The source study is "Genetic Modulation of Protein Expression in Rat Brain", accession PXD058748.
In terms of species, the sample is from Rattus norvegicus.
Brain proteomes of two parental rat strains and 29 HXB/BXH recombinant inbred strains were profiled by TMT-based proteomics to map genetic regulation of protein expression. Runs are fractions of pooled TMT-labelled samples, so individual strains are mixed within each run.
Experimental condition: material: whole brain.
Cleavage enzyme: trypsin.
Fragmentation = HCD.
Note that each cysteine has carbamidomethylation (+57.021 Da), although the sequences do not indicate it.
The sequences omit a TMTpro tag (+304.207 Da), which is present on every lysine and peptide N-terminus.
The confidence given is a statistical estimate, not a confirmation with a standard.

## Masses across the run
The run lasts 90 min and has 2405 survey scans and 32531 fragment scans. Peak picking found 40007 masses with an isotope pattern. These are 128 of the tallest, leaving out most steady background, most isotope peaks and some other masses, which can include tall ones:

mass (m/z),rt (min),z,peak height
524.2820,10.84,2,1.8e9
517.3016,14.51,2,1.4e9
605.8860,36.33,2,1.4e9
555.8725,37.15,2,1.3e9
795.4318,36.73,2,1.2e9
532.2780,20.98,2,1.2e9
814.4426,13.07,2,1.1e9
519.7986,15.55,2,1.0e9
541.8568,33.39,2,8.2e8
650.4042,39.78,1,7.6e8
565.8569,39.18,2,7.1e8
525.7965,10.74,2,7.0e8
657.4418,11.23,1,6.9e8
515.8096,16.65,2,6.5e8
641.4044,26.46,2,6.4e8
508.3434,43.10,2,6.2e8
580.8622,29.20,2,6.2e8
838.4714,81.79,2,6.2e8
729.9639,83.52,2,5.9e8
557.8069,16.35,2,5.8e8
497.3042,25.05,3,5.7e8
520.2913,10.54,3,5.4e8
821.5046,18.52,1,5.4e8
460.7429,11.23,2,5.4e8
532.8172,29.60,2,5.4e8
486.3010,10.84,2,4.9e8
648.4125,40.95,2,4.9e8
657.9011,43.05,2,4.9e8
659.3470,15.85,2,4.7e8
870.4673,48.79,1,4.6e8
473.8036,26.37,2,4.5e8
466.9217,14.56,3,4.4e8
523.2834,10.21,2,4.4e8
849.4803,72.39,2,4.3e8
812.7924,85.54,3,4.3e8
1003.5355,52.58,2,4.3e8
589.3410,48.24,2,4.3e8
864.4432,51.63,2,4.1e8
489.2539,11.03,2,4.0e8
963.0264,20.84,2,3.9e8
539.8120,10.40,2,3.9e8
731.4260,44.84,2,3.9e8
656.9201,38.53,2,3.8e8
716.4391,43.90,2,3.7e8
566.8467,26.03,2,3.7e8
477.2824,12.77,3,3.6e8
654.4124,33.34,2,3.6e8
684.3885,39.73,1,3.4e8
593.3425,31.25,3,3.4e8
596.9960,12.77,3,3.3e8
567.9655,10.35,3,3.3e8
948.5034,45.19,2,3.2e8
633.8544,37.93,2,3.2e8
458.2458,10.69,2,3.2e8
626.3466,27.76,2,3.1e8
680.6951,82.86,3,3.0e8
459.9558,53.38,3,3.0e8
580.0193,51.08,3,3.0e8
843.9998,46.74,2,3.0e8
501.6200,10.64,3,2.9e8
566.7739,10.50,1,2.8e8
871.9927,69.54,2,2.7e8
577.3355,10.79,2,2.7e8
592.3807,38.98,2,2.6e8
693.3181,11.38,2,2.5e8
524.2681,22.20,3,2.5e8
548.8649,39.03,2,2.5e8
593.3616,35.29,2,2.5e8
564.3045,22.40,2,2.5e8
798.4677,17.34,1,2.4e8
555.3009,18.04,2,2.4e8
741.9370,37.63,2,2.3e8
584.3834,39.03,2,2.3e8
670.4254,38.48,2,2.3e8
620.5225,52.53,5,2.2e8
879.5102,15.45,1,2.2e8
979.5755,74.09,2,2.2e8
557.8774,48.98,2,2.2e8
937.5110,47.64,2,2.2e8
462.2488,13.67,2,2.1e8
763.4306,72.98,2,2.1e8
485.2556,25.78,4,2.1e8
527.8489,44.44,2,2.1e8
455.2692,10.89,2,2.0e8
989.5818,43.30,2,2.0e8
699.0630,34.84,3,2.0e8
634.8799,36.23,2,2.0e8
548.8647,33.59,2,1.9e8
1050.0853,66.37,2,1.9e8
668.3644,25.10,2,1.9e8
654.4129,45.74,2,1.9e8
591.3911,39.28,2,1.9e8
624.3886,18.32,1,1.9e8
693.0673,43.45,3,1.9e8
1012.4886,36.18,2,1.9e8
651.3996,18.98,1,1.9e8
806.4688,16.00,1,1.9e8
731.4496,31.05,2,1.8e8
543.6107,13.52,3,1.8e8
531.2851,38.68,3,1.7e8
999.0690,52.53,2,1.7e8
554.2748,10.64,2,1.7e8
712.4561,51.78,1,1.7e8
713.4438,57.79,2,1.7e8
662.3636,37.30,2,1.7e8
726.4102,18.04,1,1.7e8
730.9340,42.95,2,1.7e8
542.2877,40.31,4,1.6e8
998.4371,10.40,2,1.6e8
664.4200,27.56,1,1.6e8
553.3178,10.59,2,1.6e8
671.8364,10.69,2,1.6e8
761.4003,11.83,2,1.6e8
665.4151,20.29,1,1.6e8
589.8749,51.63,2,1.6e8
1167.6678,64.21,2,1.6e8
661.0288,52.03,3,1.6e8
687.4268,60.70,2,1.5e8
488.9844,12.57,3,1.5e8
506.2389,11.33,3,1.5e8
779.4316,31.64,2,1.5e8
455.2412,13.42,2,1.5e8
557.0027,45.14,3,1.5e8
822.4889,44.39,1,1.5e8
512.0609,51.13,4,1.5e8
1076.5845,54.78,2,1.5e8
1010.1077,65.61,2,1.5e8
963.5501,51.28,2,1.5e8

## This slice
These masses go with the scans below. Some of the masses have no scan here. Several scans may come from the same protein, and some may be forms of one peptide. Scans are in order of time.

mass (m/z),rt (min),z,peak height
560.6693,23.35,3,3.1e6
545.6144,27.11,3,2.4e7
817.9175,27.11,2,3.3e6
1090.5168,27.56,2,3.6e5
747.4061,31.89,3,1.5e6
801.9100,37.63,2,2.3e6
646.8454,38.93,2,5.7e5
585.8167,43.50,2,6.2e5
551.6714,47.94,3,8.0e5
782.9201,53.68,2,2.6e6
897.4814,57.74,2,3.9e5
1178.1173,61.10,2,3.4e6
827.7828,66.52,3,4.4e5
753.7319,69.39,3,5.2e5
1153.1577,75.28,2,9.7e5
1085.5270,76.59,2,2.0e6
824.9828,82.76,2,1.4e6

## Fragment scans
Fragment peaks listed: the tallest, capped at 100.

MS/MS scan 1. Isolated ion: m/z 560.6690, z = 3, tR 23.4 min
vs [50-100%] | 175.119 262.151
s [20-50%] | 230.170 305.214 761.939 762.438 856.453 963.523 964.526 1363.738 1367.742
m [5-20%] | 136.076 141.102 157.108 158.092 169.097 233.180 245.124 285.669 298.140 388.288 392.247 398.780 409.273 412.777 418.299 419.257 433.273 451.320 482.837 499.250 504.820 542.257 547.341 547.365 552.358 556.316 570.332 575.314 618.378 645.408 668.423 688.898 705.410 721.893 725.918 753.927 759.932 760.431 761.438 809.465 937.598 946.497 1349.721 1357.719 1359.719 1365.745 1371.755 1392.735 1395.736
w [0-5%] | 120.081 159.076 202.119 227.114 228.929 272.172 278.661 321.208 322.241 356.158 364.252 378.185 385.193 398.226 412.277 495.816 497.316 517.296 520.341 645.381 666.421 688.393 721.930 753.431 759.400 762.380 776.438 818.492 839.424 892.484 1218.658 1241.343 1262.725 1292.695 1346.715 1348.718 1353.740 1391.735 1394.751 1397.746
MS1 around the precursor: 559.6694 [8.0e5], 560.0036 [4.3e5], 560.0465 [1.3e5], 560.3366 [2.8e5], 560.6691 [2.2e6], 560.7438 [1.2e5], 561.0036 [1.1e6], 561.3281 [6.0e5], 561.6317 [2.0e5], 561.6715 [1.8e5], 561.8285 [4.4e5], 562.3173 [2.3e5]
Fragment ions:
| m/z | ion |
|---|---|
| 175.12 | y1 |
| 262.15 | y2 |
| 759.40 | y7 |
| 856.45 | y8 |
| 392.25 | b1 |
| 412.78 | b2²⁺ |
| 504.82 | b4²⁺ |
| 645.41 | b7²⁺ |
| 157.11 | y1-H2O |
| 158.09 | y1-NH3 |
| 245.12 | y2-NH3 |
| 542.26 | y5-NH3 |
| 839.42 | y8-NH3 |
| 495.82 | b4-H2O²⁺ |
| 552.36 | b5-H2O²⁺ |
| 364.25 | a1 |
| 298.14 | int(PAE) |
| 305.21 | cleaved tag |
Leading candidate: SKPSLPAESR
ID confidence: 90%
Source protein: Serine and arginine rich splicing factor 4 (Srsf4, G3V798)

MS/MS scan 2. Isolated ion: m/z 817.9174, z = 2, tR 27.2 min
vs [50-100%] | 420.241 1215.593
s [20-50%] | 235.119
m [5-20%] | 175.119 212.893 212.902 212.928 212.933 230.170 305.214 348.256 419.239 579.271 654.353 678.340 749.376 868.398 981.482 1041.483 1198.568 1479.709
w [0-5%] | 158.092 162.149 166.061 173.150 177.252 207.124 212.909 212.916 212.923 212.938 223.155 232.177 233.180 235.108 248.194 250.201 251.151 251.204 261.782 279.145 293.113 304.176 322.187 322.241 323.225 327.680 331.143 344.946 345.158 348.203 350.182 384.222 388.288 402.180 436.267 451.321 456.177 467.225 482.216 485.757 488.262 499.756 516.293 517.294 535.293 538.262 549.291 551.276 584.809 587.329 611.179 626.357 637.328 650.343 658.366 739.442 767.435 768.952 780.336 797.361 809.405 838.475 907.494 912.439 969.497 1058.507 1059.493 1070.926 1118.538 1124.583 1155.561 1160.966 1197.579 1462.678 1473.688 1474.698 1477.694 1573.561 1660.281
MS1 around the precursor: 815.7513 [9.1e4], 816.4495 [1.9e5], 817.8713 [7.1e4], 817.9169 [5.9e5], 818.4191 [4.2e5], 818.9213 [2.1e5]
Fragment ions:
| m/z | ion |
|---|---|
| 175.12 | y1 |
| 467.23 | y3 |
| 538.26 | y4 |
| 637.33 | y5 |
| 797.36 | y6 |
| 868.40 | y7 |
| 981.48 | y8 |
| 1118.54 | y9 |
| 1215.59 | y10 |
| 420.24 | b1 |
| 517.29 | b2 |
| 654.35 | b3 |
| 767.44 | b4 |
| 838.48 | b5 |
| 499.76 | b6²⁺ |
| 549.29 | b7²⁺ |
| 584.81 | b8²⁺ |
| 158.09 | y1-NH3 |
| 780.34 | y6-NH3 |
| 1197.58 | y10-H2O |
| 1198.57 | y10-NH3 |
| 626.36 | a3 |
| 739.44 | a4 |
| 809.41 | prec-NH3²⁺ |
| 207.12 | int(PH-CO) |
| 223.16 | int(HL-CO) |
| 235.11 | int(AY) |
| 235.12 | int(PH) |
| 251.15 | int(HL) |
| 293.11 | int(YE) |
| 322.19 | int(HLA) |
| 331.14 | int(ACV) |
| 345.16 | int(LAC) |
| 348.20 | int(PHL) |
| 402.18 | int(ACVA) |
| 419.24 | int(PHLA) |
| 482.22 | int(HLAC) |
| 579.27 | int(PHLAC) |
| 678.34 | int(PHLACV) |
| 305.21 | cleaved tag |
Leading candidate: DPHLACVAYER
ID confidence: 99%
Source protein: Clathrin heavy chain 1 (Cltc, P11442)

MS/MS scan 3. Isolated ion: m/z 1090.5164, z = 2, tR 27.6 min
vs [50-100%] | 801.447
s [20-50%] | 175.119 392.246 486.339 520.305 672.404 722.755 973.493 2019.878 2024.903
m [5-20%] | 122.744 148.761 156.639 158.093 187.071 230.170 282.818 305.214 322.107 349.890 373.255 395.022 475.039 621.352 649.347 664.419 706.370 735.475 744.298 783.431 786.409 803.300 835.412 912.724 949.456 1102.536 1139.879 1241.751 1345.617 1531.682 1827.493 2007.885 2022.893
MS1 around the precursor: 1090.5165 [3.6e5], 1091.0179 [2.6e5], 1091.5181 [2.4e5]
Fragment ions:
| m/z | ion |
|---|---|
| 175.12 | y1 |
| 373.26 | y3 |
| 486.34 | y4 |
| 672.40 | y6 |
| 801.45 | y7 |
| 973.49 | y9 |
| 1102.54 | y10 |
| 1345.62 | y12 |
| 1531.68 | y14 |
| 392.25 | b1 |
| 520.31 | b2 |
| 649.35 | b3 |
| 706.37 | b4 |
| 835.41 | b5 |
| 949.46 | b6 |
| 158.09 | y1-NH3 |
| 783.43 | y7-H2O |
| 621.35 | a3 |
| 187.07 | int(EG) |
| 305.21 | cleaved tag |
Leading candidate: SQEGENEEGDEGELVVR
ID confidence: 99%
Source protein: Phosphatidylinositol 3,4,5-trisphosphate 5-phosphatase 1 (Inpp5d, P97573)

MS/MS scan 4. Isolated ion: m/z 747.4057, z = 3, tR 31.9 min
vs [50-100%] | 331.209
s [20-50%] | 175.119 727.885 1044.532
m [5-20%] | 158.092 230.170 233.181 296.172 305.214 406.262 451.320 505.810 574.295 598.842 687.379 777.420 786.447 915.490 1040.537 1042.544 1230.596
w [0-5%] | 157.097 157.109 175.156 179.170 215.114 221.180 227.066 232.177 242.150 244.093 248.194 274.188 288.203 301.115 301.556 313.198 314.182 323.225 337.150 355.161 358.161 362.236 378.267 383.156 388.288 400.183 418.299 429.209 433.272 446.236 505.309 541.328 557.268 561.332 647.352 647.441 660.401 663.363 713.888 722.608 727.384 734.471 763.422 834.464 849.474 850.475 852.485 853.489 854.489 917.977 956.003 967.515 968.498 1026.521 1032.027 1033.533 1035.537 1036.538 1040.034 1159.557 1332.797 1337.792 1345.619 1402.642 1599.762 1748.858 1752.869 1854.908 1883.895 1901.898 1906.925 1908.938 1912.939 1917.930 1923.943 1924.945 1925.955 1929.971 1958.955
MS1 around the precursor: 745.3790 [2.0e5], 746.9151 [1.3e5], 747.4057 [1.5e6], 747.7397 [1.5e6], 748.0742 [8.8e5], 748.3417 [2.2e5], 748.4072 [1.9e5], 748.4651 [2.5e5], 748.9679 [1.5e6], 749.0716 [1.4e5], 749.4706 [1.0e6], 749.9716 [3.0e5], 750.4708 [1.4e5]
Fragment ions:
| m/z | ion |
|---|---|
| 175.12 | y1 |
| 274.19 | y2 |
| 331.21 | y3 |
| 446.24 | y4 |
| 574.30 | y5 |
| 687.38 | y6 |
| 786.45 | y7 |
| 915.49 | y8 |
| 1044.53 | y9 |
| 1159.56 | y10 |
| 1230.60 | y11 |
| 1345.62 | y12 |
| 1402.64 | y13 |
| 917.98 | y14²⁺ |
| 406.26 | b1 |
| 505.81 | b4²⁺ |
| 541.33 | b5²⁺ |
| 598.84 | b6²⁺ |
| 663.36 | b7²⁺ |
| 727.89 | b8²⁺ |
| 777.42 | b9²⁺ |
| 157.11 | y1-H2O |
| 158.09 | y1-NH3 |
| 313.20 | y3-H2O |
| 314.18 | y3-NH3 |
| 429.21 | y4-NH3 |
| 557.27 | y5-NH3 |
| 1026.52 | y9-H2O |
| 378.27 | a1 |
| 157.10 | int(GV) |
| 242.15 | int(IQ) |
| 244.09 | int(QD) |
| 301.12 | int(QDG) |
| 358.16 | int(EEV) |
| 400.18 | int(QDGV) |
| 305.21 | cleaved tag |
Leading candidate: TKGDADEEVIQDGVR
ID confidence: 99%
Source protein: Iron-sulfur cluster assembly 1 homolog, mitochondrial (Isca1, Q80W96)

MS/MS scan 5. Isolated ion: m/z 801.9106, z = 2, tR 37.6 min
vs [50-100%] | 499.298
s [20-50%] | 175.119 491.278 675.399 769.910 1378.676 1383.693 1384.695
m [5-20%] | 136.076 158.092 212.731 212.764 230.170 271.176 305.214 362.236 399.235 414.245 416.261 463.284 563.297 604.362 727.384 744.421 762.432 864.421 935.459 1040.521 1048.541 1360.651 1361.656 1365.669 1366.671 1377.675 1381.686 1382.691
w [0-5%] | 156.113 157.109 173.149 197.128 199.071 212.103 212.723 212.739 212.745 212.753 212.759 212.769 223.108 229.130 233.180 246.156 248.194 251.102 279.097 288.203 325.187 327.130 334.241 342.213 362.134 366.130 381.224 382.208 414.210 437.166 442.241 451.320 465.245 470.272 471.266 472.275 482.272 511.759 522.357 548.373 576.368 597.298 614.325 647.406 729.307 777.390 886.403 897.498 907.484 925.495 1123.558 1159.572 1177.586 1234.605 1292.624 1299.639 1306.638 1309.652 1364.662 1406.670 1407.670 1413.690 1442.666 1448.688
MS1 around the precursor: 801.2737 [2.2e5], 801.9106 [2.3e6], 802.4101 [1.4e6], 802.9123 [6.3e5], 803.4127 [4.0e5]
Fragment ions:
| m/z | ion |
|---|---|
| 175.12 | y1 |
| 288.20 | y2 |
| 416.26 | y3 |
| 563.30 | y4 |
| 362.24 | b1 |
| 491.28 | b2 |
| 604.36 | b3 |
| 675.40 | b4 |
| 762.43 | b5 |
| 925.50 | b6 |
| 1040.52 | b7 |
| 157.11 | y1-H2O |
| 158.09 | y1-NH3 |
| 271.18 | y2-NH3 |
| 399.24 | y3-NH3 |
| 499.30 | y4-CH4SO |
| 614.33 | y5-CH4SO |
| 777.39 | y6-CH4SO |
| 864.42 | y7-CH4SO |
| 935.46 | y8-CH4SO |
| 1048.54 | y9-CH4SO |
| 1177.59 | y10-CH4SO |
| 744.42 | b5-H2O |
| 907.48 | b6-H2O |
| 1123.56 | b8-CH4SO |
| 334.24 | a1 |
| 463.28 | a2 |
| 576.37 | a3 |
| 647.41 | a4 |
| 897.50 | a6 |
| 769.91 | prec-CH4SO²⁺ |
| 366.13 | int(SYD) |
| 437.17 | int(ASYD) |
| 136.08 | imm. Y |
| 305.21 | cleaved tag |
Leading candidate: GELASYDM[Oxidation]QLR
ID confidence: 99%
Source protein: Isocitrate dehydrogenase [NAD] subunit beta, mitochondrial (Idh3B, Q68FX0)

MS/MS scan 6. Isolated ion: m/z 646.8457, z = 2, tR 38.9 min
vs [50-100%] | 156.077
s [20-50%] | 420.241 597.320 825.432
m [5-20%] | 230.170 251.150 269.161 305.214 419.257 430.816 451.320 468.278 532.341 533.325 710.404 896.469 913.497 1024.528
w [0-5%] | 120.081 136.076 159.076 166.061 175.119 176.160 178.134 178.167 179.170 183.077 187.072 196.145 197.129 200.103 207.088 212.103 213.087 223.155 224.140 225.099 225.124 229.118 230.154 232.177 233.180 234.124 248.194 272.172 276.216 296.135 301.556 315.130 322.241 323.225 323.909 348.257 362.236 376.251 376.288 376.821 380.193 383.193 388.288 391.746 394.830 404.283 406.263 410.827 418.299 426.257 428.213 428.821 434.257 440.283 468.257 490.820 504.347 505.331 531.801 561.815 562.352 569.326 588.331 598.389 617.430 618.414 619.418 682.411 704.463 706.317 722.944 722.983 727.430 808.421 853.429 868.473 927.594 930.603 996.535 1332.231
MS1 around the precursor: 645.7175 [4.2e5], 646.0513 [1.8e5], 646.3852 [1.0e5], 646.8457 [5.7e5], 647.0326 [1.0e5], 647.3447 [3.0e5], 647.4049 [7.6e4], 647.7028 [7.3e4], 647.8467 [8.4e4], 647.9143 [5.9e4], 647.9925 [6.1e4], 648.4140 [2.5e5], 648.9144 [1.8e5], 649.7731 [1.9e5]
Fragment ions:
| m/z | ion |
|---|---|
| 156.08 | y1 |
| 269.16 | y2 |
| 468.26 | y4 |
| 468.28 | b1 |
| 597.32 | b2 |
| 710.40 | b3 |
| 825.43 | b4 |
| 896.47 | b5 |
| 1024.53 | b6 |
| 251.15 | y2-H2O |
| 380.19 | y3-NH3 |
| 440.28 | a1 |
| 569.33 | a2 |
| 682.41 | a3 |
| 868.47 | a5 |
| 996.54 | a6 |
| 159.08 | int(DA-CO) |
| 187.07 | int(DA) |
| 200.10 | int(AQ) |
| 229.12 | int(LD) |
| 315.13 | int(DAQ) |
| 428.21 | int(LDAQ) |
| 136.08 | imm. Y |
| 305.21 | cleaved tag |
Leading candidate: YELDAQLH
ID confidence: 99%
Source protein: Inactive rhomboid protein 1 (Rhbdf1, Q499S9)

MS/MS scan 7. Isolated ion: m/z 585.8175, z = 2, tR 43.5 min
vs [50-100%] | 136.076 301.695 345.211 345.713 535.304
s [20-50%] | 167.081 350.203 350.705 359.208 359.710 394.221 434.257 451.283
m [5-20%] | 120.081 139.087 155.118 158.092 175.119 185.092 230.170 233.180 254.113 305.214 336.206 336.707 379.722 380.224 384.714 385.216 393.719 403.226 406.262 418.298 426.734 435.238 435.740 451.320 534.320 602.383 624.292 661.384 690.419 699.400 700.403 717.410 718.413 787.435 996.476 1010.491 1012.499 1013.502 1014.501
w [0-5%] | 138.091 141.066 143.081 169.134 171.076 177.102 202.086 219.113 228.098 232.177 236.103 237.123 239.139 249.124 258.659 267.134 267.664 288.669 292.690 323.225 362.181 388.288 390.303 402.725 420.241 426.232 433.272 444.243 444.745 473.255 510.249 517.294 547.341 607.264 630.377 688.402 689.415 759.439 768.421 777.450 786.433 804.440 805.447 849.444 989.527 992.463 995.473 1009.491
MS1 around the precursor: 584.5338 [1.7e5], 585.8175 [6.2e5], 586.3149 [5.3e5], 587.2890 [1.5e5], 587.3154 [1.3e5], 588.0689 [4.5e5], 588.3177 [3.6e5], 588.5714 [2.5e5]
Fragment ions:
| m/z | ion |
|---|---|
| 175.12 | y1 |
| 510.25 | y4 |
| 624.29 | y5 |
| 418.30 | b1 |
| 547.34 | b2 |
| 661.38 | b3 |
| 849.44 | b5 |
| 158.09 | y1-NH3 |
| 362.18 | y3-NH3 |
| 607.26 | y5-NH3 |
| 390.30 | a1 |
| 120.08 | imm. F |
| 305.21 | cleaved tag |
Leading candidate: LENMGFR
ID confidence: 65%
Source protein: Trafficking protein particle complex subunit 6B (Trappc6b, D3ZES2), if the peptide is right

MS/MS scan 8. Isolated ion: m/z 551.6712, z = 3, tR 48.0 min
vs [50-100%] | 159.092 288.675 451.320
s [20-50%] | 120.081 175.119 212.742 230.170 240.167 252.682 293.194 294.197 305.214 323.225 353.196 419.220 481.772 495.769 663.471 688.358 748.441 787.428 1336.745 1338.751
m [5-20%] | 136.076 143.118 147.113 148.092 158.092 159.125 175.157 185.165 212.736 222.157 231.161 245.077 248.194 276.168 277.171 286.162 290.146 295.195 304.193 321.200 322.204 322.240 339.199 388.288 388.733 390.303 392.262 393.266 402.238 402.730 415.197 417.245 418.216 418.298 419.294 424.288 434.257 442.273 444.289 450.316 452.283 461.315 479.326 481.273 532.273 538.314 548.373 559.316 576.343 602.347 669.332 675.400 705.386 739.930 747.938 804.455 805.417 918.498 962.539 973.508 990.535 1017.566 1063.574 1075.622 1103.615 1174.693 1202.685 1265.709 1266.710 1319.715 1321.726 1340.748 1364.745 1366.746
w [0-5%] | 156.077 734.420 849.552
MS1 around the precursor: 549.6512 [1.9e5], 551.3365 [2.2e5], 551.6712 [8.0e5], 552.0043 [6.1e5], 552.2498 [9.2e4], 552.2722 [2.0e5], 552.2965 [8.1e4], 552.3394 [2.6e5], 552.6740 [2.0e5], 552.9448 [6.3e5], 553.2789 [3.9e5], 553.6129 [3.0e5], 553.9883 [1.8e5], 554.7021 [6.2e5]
Fragment ions:
| m/z | ion |
|---|---|
| 451.32 | y1 |
| 663.47 | y3 |
| 849.55 | y4 |
| 705.39 | b4 |
| 804.46 | b5 |
| 990.54 | b6 |
| 1103.62 | b7 |
| 1202.69 | b8 |
| 688.36 | b4-NH3 |
| 787.43 | b5-NH3 |
| 973.51 | b6-NH3 |
| 962.54 | a6 |
| 1075.62 | a7 |
| 1174.69 | a8 |
| 159.09 | imm. W |
| 305.21 | cleaved tag |
Leading candidate: QNTGVWLVK
ID confidence: 98%
Source protein: General transcription factor IIF subunit 2 (Gtf2f2, Q01750)

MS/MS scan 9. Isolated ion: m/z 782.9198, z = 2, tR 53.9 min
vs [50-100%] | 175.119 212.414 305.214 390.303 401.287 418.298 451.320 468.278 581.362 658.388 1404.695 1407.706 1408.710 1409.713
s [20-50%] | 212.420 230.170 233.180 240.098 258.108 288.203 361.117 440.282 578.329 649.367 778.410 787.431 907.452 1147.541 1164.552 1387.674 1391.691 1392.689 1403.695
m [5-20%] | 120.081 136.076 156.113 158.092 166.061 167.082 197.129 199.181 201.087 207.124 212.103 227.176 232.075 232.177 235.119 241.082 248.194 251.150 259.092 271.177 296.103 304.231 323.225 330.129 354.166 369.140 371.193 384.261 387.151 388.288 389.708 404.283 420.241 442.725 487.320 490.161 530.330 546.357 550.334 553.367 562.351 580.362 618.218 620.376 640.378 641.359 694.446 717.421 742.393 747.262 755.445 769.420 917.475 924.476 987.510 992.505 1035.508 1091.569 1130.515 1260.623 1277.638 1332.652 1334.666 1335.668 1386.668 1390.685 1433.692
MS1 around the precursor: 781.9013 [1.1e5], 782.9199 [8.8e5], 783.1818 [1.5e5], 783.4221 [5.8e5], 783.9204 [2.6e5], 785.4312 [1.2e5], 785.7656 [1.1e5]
Fragment ions:
| m/z | ion |
|---|---|
| 175.12 | y1 |
| 288.20 | y2 |
| 401.29 | y3 |
| 530.33 | y4 |
| 658.39 | y5 |
| 787.43 | y6 |
| 987.51 | y8 |
| 1147.54 | y9 |
| 418.30 | b1 |
| 578.33 | b2 |
| 649.37 | b3 |
| 778.41 | b4 |
| 907.45 | b5 |
| 1035.51 | b6 |
| 1164.55 | b7 |
| 1277.64 | b8 |
| 158.09 | y1-NH3 |
| 271.18 | y2-NH3 |
| 384.26 | y3-NH3 |
| 640.38 | y5-H2O |
| 641.36 | y5-NH3 |
| 769.42 | y6-H2O |
| 1130.52 | y9-NH3 |
| 390.30 | a1 |
| 550.33 | a2 |
| 330.13 | int(AEE) |
| 361.12 | int(CAE) |
| 369.14 | int(EEQ-H2O) |
| 371.19 | int(QEL) |
| 387.15 | int(EEQ) |
| 490.16 | int(CAEE) |
| 305.21 | cleaved tag |
Leading candidate: LCAEEQELLR
ID confidence: 99%
Source protein: CDC16 cell division cycle 16 homolog (S. cerevisiae) (Cdc16, Q4V884)

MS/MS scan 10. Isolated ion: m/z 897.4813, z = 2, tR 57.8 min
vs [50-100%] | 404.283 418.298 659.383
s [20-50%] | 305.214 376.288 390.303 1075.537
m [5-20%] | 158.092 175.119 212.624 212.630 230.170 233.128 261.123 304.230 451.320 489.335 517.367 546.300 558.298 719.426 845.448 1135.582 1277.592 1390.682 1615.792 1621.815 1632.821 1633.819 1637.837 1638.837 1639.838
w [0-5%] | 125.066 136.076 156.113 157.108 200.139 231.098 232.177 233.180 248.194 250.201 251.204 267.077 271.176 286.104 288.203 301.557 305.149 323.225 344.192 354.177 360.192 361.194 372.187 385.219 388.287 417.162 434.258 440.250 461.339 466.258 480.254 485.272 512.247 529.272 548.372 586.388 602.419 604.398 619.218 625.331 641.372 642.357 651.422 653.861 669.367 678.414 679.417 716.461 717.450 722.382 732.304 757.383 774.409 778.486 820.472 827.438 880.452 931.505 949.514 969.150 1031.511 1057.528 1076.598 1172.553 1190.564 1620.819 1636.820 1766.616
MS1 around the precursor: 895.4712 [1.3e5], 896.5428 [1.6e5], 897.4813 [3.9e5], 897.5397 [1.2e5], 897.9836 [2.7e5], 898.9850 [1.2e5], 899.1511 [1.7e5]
Fragment ions:
| m/z | ion |
|---|---|
| 175.12 | y1 |
| 288.20 | y2 |
| 546.30 | y5 |
| 659.38 | y6 |
| 774.41 | y7 |
| 845.45 | y8 |
| 1075.54 | y10 |
| 1190.56 | y11 |
| 1277.59 | y12 |
| 1390.68 | y13 |
| 404.28 | b1 |
| 517.37 | b2 |
| 604.40 | b3 |
| 719.43 | b4 |
| 820.47 | b5 |
| 949.51 | b6 |
| 1135.58 | b8 |
| 157.11 | y1-H2O |
| 158.09 | y1-NH3 |
| 271.18 | y2-NH3 |
| 385.22 | y3-NH3 |
| 529.27 | y5-NH3 |
| 641.37 | y6-H2O |
| 642.36 | y6-NH3 |
| 757.38 | y7-NH3 |
| 827.44 | y8-H2O |
| 1057.53 | y10-H2O |
| 1172.55 | y11-H2O |
| 586.39 | b3-H2O |
| 931.51 | b6-H2O |
| 376.29 | a1 |
| 231.10 | int(TE) |
| 372.19 | int(IGSN) |
| 417.16 | int(DTEA) |
| 305.21 | cleaved tag |
Leading candidate: VISDTEADIGSNLR
ID confidence: 99%
Source protein: Contactin-2 (Cntn2, P22063)

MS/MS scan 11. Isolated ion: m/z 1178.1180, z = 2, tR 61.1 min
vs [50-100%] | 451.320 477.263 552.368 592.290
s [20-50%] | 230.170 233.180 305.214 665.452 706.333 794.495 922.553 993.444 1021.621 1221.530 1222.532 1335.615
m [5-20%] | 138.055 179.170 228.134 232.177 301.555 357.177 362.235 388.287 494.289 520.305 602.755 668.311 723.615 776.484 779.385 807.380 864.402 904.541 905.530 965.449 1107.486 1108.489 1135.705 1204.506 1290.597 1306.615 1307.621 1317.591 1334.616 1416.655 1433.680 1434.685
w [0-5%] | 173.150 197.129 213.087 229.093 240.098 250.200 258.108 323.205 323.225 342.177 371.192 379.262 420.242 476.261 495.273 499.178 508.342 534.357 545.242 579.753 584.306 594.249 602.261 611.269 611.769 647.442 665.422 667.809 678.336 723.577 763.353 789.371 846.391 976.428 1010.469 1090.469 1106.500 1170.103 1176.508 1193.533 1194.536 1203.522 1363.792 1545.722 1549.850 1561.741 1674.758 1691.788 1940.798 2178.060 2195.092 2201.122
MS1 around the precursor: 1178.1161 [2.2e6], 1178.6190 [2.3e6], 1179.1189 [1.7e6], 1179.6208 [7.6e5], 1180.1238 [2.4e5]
Fragment ions:
| m/z | ion |
|---|---|
| 451.32 | y1 |
| 552.37 | y2 |
| 665.45 | y3 |
| 794.50 | y4 |
| 922.55 | y5 |
| 1021.62 | y6 |
| 362.24 | b1 |
| 477.26 | b2 |
| 592.29 | b3 |
| 706.33 | b4 |
| 807.38 | b5 |
| 864.40 | b6 |
| 993.44 | b7 |
| 1107.49 | b8 |
| 1221.53 | b9 |
| 1334.62 | b10 |
| 1433.68 | b11 |
| 1561.74 | b12 |
| 534.36 | y2-H2O |
| 647.44 | y3-H2O |
| 776.48 | y4-H2O |
| 904.54 | y5-H2O |
| 905.53 | y5-NH3 |
| 789.37 | b5-H2O |
| 846.39 | b6-H2O |
| 1090.47 | b8-NH3 |
| 1203.52 | b9-H2O |
| 1204.51 | b9-NH3 |
| 1317.59 | b10-NH3 |
| 1416.66 | b11-NH3 |
| 678.34 | a4 |
| 779.39 | a5 |
| 965.45 | a7 |
| 1193.53 | a9 |
| 1306.62 | a10 |
| 228.13 | int(NI) |
| 229.09 | int(NN) |
| 240.10 | int(QE-H2O) |
| 258.11 | int(QE) |
| 342.18 | int(NNI) |
| 357.18 | int(VQE) |
| 371.19 | int(QEL) |
| 305.21 | cleaved tag |
| 1108.49 | b8 iso1 |
| 1194.54 | a9 iso1 |
| 1222.53 | b9 iso1 |
| 1335.62 | b10 iso1 |
Leading candidate: GDDNTGENNIVQELTK
ID confidence: 99%
Source protein: ArfGAP with SH3 domain, ankyrin repeat and PH domain 2 (Asap2, A0A8I6GLF1)

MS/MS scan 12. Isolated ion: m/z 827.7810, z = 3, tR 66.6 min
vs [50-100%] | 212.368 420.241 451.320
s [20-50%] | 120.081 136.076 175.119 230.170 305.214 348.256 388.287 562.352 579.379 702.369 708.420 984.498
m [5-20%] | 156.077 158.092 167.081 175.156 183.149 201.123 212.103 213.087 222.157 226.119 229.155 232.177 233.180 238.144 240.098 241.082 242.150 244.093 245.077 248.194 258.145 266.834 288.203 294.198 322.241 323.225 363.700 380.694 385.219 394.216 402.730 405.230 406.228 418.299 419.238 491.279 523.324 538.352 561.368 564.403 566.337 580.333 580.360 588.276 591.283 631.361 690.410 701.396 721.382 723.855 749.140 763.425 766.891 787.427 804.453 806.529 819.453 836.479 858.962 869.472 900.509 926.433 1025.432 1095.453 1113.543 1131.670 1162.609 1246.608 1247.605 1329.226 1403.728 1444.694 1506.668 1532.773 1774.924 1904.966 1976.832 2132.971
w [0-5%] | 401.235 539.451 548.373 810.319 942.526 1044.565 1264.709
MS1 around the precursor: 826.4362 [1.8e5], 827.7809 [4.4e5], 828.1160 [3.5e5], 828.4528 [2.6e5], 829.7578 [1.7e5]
Fragment ions:
| m/z | ion |
|---|---|
| 451.32 | y1 |
| 579.38 | y2 |
| 708.42 | y3 |
| 836.48 | y4 |
| 420.24 | b1 |
| 804.45 | b4 |
| 402.73 | b4²⁺ |
| 580.33 | b7²⁺ |
| 1403.73 | b9 |
| 702.37 | b9²⁺ |
| 1532.77 | b10 |
| 766.89 | b10²⁺ |
| 561.37 | y2-H2O |
| 562.35 | y2-NH3 |
| 690.41 | y3-H2O |
| 819.45 | y4-NH3 |
| 787.43 | b4-NH3 |
| 394.22 | b4-NH3²⁺ |
| 900.51 | b5-NH3 |
| 385.22 | int(IRD) |
| 305.21 | cleaved tag |
Leading candidate: DIRDLLEEDELQEQK
ID confidence: 99%
Source protein: Tyrosine-protein phosphatase non-receptor type 23 (Ptpn23, O88902)

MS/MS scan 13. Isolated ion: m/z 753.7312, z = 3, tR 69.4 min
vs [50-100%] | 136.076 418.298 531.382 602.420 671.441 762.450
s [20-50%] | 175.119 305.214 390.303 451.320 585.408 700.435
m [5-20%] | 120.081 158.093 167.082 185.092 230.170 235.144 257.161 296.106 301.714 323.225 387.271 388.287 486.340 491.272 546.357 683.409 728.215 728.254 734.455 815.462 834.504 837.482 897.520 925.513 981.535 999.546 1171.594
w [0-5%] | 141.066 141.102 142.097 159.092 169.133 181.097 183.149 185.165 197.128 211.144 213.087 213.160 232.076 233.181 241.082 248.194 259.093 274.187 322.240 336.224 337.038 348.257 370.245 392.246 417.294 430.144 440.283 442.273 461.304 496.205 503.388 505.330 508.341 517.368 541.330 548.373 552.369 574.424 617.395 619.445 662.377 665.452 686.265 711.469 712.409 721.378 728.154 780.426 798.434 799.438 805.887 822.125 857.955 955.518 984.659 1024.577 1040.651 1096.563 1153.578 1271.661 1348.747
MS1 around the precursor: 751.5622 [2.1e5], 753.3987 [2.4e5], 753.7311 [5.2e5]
Fragment ions:
| m/z | ion |
|---|---|
| 175.12 | y1 |
| 274.19 | y2 |
| 387.27 | y3 |
| 486.34 | y4 |
| 585.41 | y5 |
| 700.44 | y6 |
| 815.46 | y7 |
| 418.30 | b1 |
| 531.38 | b2 |
| 602.42 | b3 |
| 762.45 | b4 |
| 925.51 | b5 |
| 1024.58 | b6 |
| 158.09 | y1-NH3 |
| 257.16 | y2-NH3 |
| 370.25 | y3-NH3 |
| 683.41 | y6-NH3 |
| 798.43 | y7-NH3 |
| 999.55 | y9-CH4SO |
| 1171.59 | y11-CH4SO |
| 390.30 | a1 |
| 503.39 | a2 |
| 574.42 | a3 |
| 734.46 | a4 |
| 897.52 | a5 |
| 185.17 | int(VL-CO) |
| 213.16 | int(VL) |
| 232.08 | int(AC) |
| 136.08 | imm. Y |
| 305.21 | cleaved tag |
Leading candidate: LIACYVGDTM[Oxidation]DDVVLVR
ID confidence: 99%
Source protein: ethanolamine kinase (Etnk1, A6IMX1)

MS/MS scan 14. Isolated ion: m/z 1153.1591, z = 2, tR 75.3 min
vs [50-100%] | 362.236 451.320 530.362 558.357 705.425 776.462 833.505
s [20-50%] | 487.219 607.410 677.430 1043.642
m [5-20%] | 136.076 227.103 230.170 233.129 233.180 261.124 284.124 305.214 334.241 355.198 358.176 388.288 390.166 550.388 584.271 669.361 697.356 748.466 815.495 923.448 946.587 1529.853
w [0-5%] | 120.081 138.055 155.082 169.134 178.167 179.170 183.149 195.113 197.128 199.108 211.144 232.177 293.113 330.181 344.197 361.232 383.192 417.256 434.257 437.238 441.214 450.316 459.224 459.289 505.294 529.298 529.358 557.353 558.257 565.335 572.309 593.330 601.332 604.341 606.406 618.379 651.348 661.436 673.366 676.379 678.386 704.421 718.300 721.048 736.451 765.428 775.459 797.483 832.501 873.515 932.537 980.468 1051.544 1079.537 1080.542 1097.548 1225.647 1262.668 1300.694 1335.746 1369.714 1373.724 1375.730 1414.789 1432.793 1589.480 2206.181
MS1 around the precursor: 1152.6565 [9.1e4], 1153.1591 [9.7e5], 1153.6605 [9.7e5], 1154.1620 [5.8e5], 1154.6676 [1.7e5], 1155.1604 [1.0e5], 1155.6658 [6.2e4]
Fragment ions:
| m/z | ion |
|---|---|
| 451.32 | y1 |
| 550.39 | y2 |
| 607.41 | y3 |
| 736.45 | y4 |
| 833.51 | y5 |
| 946.59 | y6 |
| 1043.64 | y7 |
| 1335.75 | y9 |
| 1432.79 | y10 |
| 1529.85 | y11 |
| 765.43 | y11²⁺ |
| 362.24 | b1 |
| 459.29 | b2 |
| 558.36 | b3 |
| 705.43 | b4 |
| 776.46 | b5 |
| 873.52 | b6 |
| 1262.67 | b9 |
| 815.50 | y5-H2O |
| 1414.79 | y10-H2O |
| 334.24 | a1 |
| 530.36 | a3 |
| 677.43 | a4 |
| 748.47 | a5 |
| 169.13 | int(PV-CO) |
| 183.15 | int(PL-CO) |
| 195.11 | int(PP) |
| 197.13 | int(PV) |
| 199.11 | int(EP-CO) |
| 211.14 | int(PL) |
| 227.10 | int(EP) |
| 233.13 | int(PY-CO) |
| 261.12 | int(PY) |
| 284.12 | int(PEG) |
| 293.11 | int(YE) |
| 344.20 | int(PVF) |
| 358.18 | int(PPY) |
| 383.19 | int(PEGV) |
| 390.17 | int(PYE) |
| 437.24 | int(EPLP) |
| 487.22 | int(PPYE) |
| 584.27 | int(PPYEP) |
| 593.33 | int(PLPEGV) |
| 697.36 | int(PPYEPL) |
| 120.08 | imm. F |
| 136.08 | imm. Y |
| 305.21 | cleaved tag |
Leading candidate: GPVFAPPYEPLPEGVK
ID confidence: 99%
Source protein: DNA topoisomerase 1 (Top1, Q9WUL0)

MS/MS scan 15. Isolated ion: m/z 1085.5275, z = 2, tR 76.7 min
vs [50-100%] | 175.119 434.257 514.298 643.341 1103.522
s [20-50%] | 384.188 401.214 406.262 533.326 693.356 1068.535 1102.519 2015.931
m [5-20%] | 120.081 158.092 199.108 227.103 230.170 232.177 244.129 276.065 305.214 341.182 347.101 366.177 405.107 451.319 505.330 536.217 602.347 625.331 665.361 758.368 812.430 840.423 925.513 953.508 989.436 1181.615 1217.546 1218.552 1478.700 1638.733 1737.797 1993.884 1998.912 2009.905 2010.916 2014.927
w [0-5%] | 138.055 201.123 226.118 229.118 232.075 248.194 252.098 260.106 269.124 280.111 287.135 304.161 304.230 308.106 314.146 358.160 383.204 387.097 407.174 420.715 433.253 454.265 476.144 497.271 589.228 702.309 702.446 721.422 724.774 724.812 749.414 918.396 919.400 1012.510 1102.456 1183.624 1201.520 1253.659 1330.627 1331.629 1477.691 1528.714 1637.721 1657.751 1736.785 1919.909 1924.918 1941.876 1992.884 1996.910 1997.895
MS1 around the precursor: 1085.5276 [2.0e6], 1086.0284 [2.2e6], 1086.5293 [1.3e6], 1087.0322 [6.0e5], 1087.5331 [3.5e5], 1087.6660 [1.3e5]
Fragment ions:
| m/z | ion |
|---|---|
| 175.12 | y1 |
| 304.16 | y2 |
| 401.21 | y3 |
| 514.30 | y4 |
| 643.34 | y5 |
| 758.37 | y6 |
| 918.40 | y7 |
| 989.44 | y8 |
| 1102.52 | y9 |
| 1217.55 | y10 |
| 1330.63 | y11 |
| 1477.69 | y12 |
| 1637.72 | y13 |
| 1736.79 | y14 |
| 434.26 | b1 |
| 533.33 | b2 |
| 693.36 | b3 |
| 840.42 | b4 |
| 953.51 | b5 |
| 1068.54 | b6 |
| 1181.62 | b7 |
| 158.09 | y1-NH3 |
| 287.14 | y2-NH3 |
| 383.20 | y3-H2O |
| 384.19 | y3-NH3 |
| 497.27 | y4-NH3 |
| 625.33 | y5-H2O |
| 1638.73 | b11-H2O |
| 406.26 | a1 |
| 505.33 | a2 |
| 665.36 | a3 |
| 812.43 | a4 |
| 925.51 | a5 |
| 199.11 | int(PE-CO) |
| 201.12 | int(ID-CO) |
| 227.10 | int(PE) |
| 229.12 | int(ID) |
| 232.08 | int(AC) |
| 260.11 | int(VC) |
| 276.07 | int(CD) |
| 280.11 | int(CF-CO) |
| 308.11 | int(CF) |
| 347.10 | int(ACD) |
| 358.16 | int(DEI) |
| 387.10 | int(CDE-H2O) |
| 405.11 | int(CDE) |
| 407.17 | int(VCF) |
| 476.14 | int(ACDE) |
| 536.22 | int(CFID) |
| 120.08 | imm. F |
| 305.21 | cleaved tag |
| 919.40 | y7 iso1 |
| 1103.52 | y9 iso1 |
| 1218.55 | y10 iso1 |
| 1331.63 | y11 iso1 |
Leading candidate: EVCFIDIACDEIPER
ID confidence: 99%
Source protein: Phosphatidylinositol transfer protein, cytoplasmic 1 (Pitpnc1, A0A8I6A182)

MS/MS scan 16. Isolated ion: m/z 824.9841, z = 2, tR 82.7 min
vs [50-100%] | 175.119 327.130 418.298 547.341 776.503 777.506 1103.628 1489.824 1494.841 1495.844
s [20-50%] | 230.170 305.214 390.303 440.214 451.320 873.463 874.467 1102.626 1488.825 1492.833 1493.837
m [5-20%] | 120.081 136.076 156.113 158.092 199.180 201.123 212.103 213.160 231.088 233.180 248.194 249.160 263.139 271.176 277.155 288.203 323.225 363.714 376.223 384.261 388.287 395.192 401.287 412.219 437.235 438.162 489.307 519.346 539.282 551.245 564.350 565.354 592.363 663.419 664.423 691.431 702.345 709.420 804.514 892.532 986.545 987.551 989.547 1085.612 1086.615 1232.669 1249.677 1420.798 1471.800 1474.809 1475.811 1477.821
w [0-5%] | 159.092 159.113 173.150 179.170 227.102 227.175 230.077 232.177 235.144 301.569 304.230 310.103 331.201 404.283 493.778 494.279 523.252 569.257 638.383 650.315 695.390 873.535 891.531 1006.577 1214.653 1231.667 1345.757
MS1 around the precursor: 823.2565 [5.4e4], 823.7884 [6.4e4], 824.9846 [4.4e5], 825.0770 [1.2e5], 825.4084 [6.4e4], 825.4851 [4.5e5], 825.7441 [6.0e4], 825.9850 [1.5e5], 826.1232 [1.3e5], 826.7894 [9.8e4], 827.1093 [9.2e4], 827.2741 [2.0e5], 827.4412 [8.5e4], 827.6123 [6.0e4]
Fragment ions:
| m/z | ion |
|---|---|
| 175.12 | y1 |
| 288.20 | y2 |
| 401.29 | y3 |
| 564.35 | y4 |
| 663.42 | y5 |
| 776.50 | y6 |
| 891.53 | y7 |
| 1102.63 | y9 |
| 1231.67 | y10 |
| 418.30 | b1 |
| 547.34 | b2 |
| 873.46 | b5 |
| 986.55 | b6 |
| 1085.61 | b7 |
| 158.09 | y1-NH3 |
| 271.18 | y2-NH3 |
| 384.26 | y3-NH3 |
| 390.30 | a1 |
| 519.35 | a2 |
| 327.13 | int(PND) |
| 376.22 | int(IVY) |
| 440.21 | int(PNDI) |
| 489.31 | int(IVYL) |
| 539.28 | int(PNDIV) |
| 702.35 | int(PNDIVY) |
| 136.08 | imm. Y |
| 305.21 | cleaved tag |
| 874.47 | b5 iso1 |
Leading candidate: LEPNDIVYLIR
ID confidence: 99%
Source protein: Potassium channel subfamily T member 1 (Kcnt1, Q9Z258)

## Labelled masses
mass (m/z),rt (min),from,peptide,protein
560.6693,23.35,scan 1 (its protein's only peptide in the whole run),SKPSLPAESR,Srsf4 (rests on one peptide)
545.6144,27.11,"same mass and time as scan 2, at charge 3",DPHLACVAYER,Cltc
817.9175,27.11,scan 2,DPHLACVAYER,Cltc
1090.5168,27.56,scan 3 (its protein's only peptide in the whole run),SQEGENEEGDEGELVVR,Inpp5d (rests on one peptide)
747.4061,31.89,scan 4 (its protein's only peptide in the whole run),TKGDADEEVIQDGVR,Isca1 (rests on one peptide)
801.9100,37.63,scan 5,GELASYDM[Oxidation]QLR,Idh3B
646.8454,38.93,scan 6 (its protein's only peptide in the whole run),YELDAQLH,Rhbdf1 (rests on one peptide)
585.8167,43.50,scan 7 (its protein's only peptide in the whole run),LENMGFR (uncertain),"Trappc6b, if the peptide is right (rests on one peptide)"
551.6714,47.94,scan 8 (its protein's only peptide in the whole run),QNTGVWLVK,Gtf2f2 (rests on one peptide)
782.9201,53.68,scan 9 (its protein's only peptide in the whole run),LCAEEQELLR,Cdc16 (rests on one peptide)
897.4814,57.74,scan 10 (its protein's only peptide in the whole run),VISDTEADIGSNLR,Cntn2 (rests on one peptide)
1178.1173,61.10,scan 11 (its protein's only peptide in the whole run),GDDNTGENNIVQELTK,Asap2 (rests on one peptide)
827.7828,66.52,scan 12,DIRDLLEEDELQEQK,Ptpn23
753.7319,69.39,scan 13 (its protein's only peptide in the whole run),LIACYVGDTM[Oxidation]DDVVLVR,Etnk1 (rests on one peptide)
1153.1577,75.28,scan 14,GPVFAPPYEPLPEGVK,Top1
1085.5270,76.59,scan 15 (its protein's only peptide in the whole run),EVCFIDIACDEIPER,Pitpnc1 (rests on one peptide)
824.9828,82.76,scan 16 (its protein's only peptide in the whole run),LEPNDIVYLIR,Kcnt1 (rests on one peptide)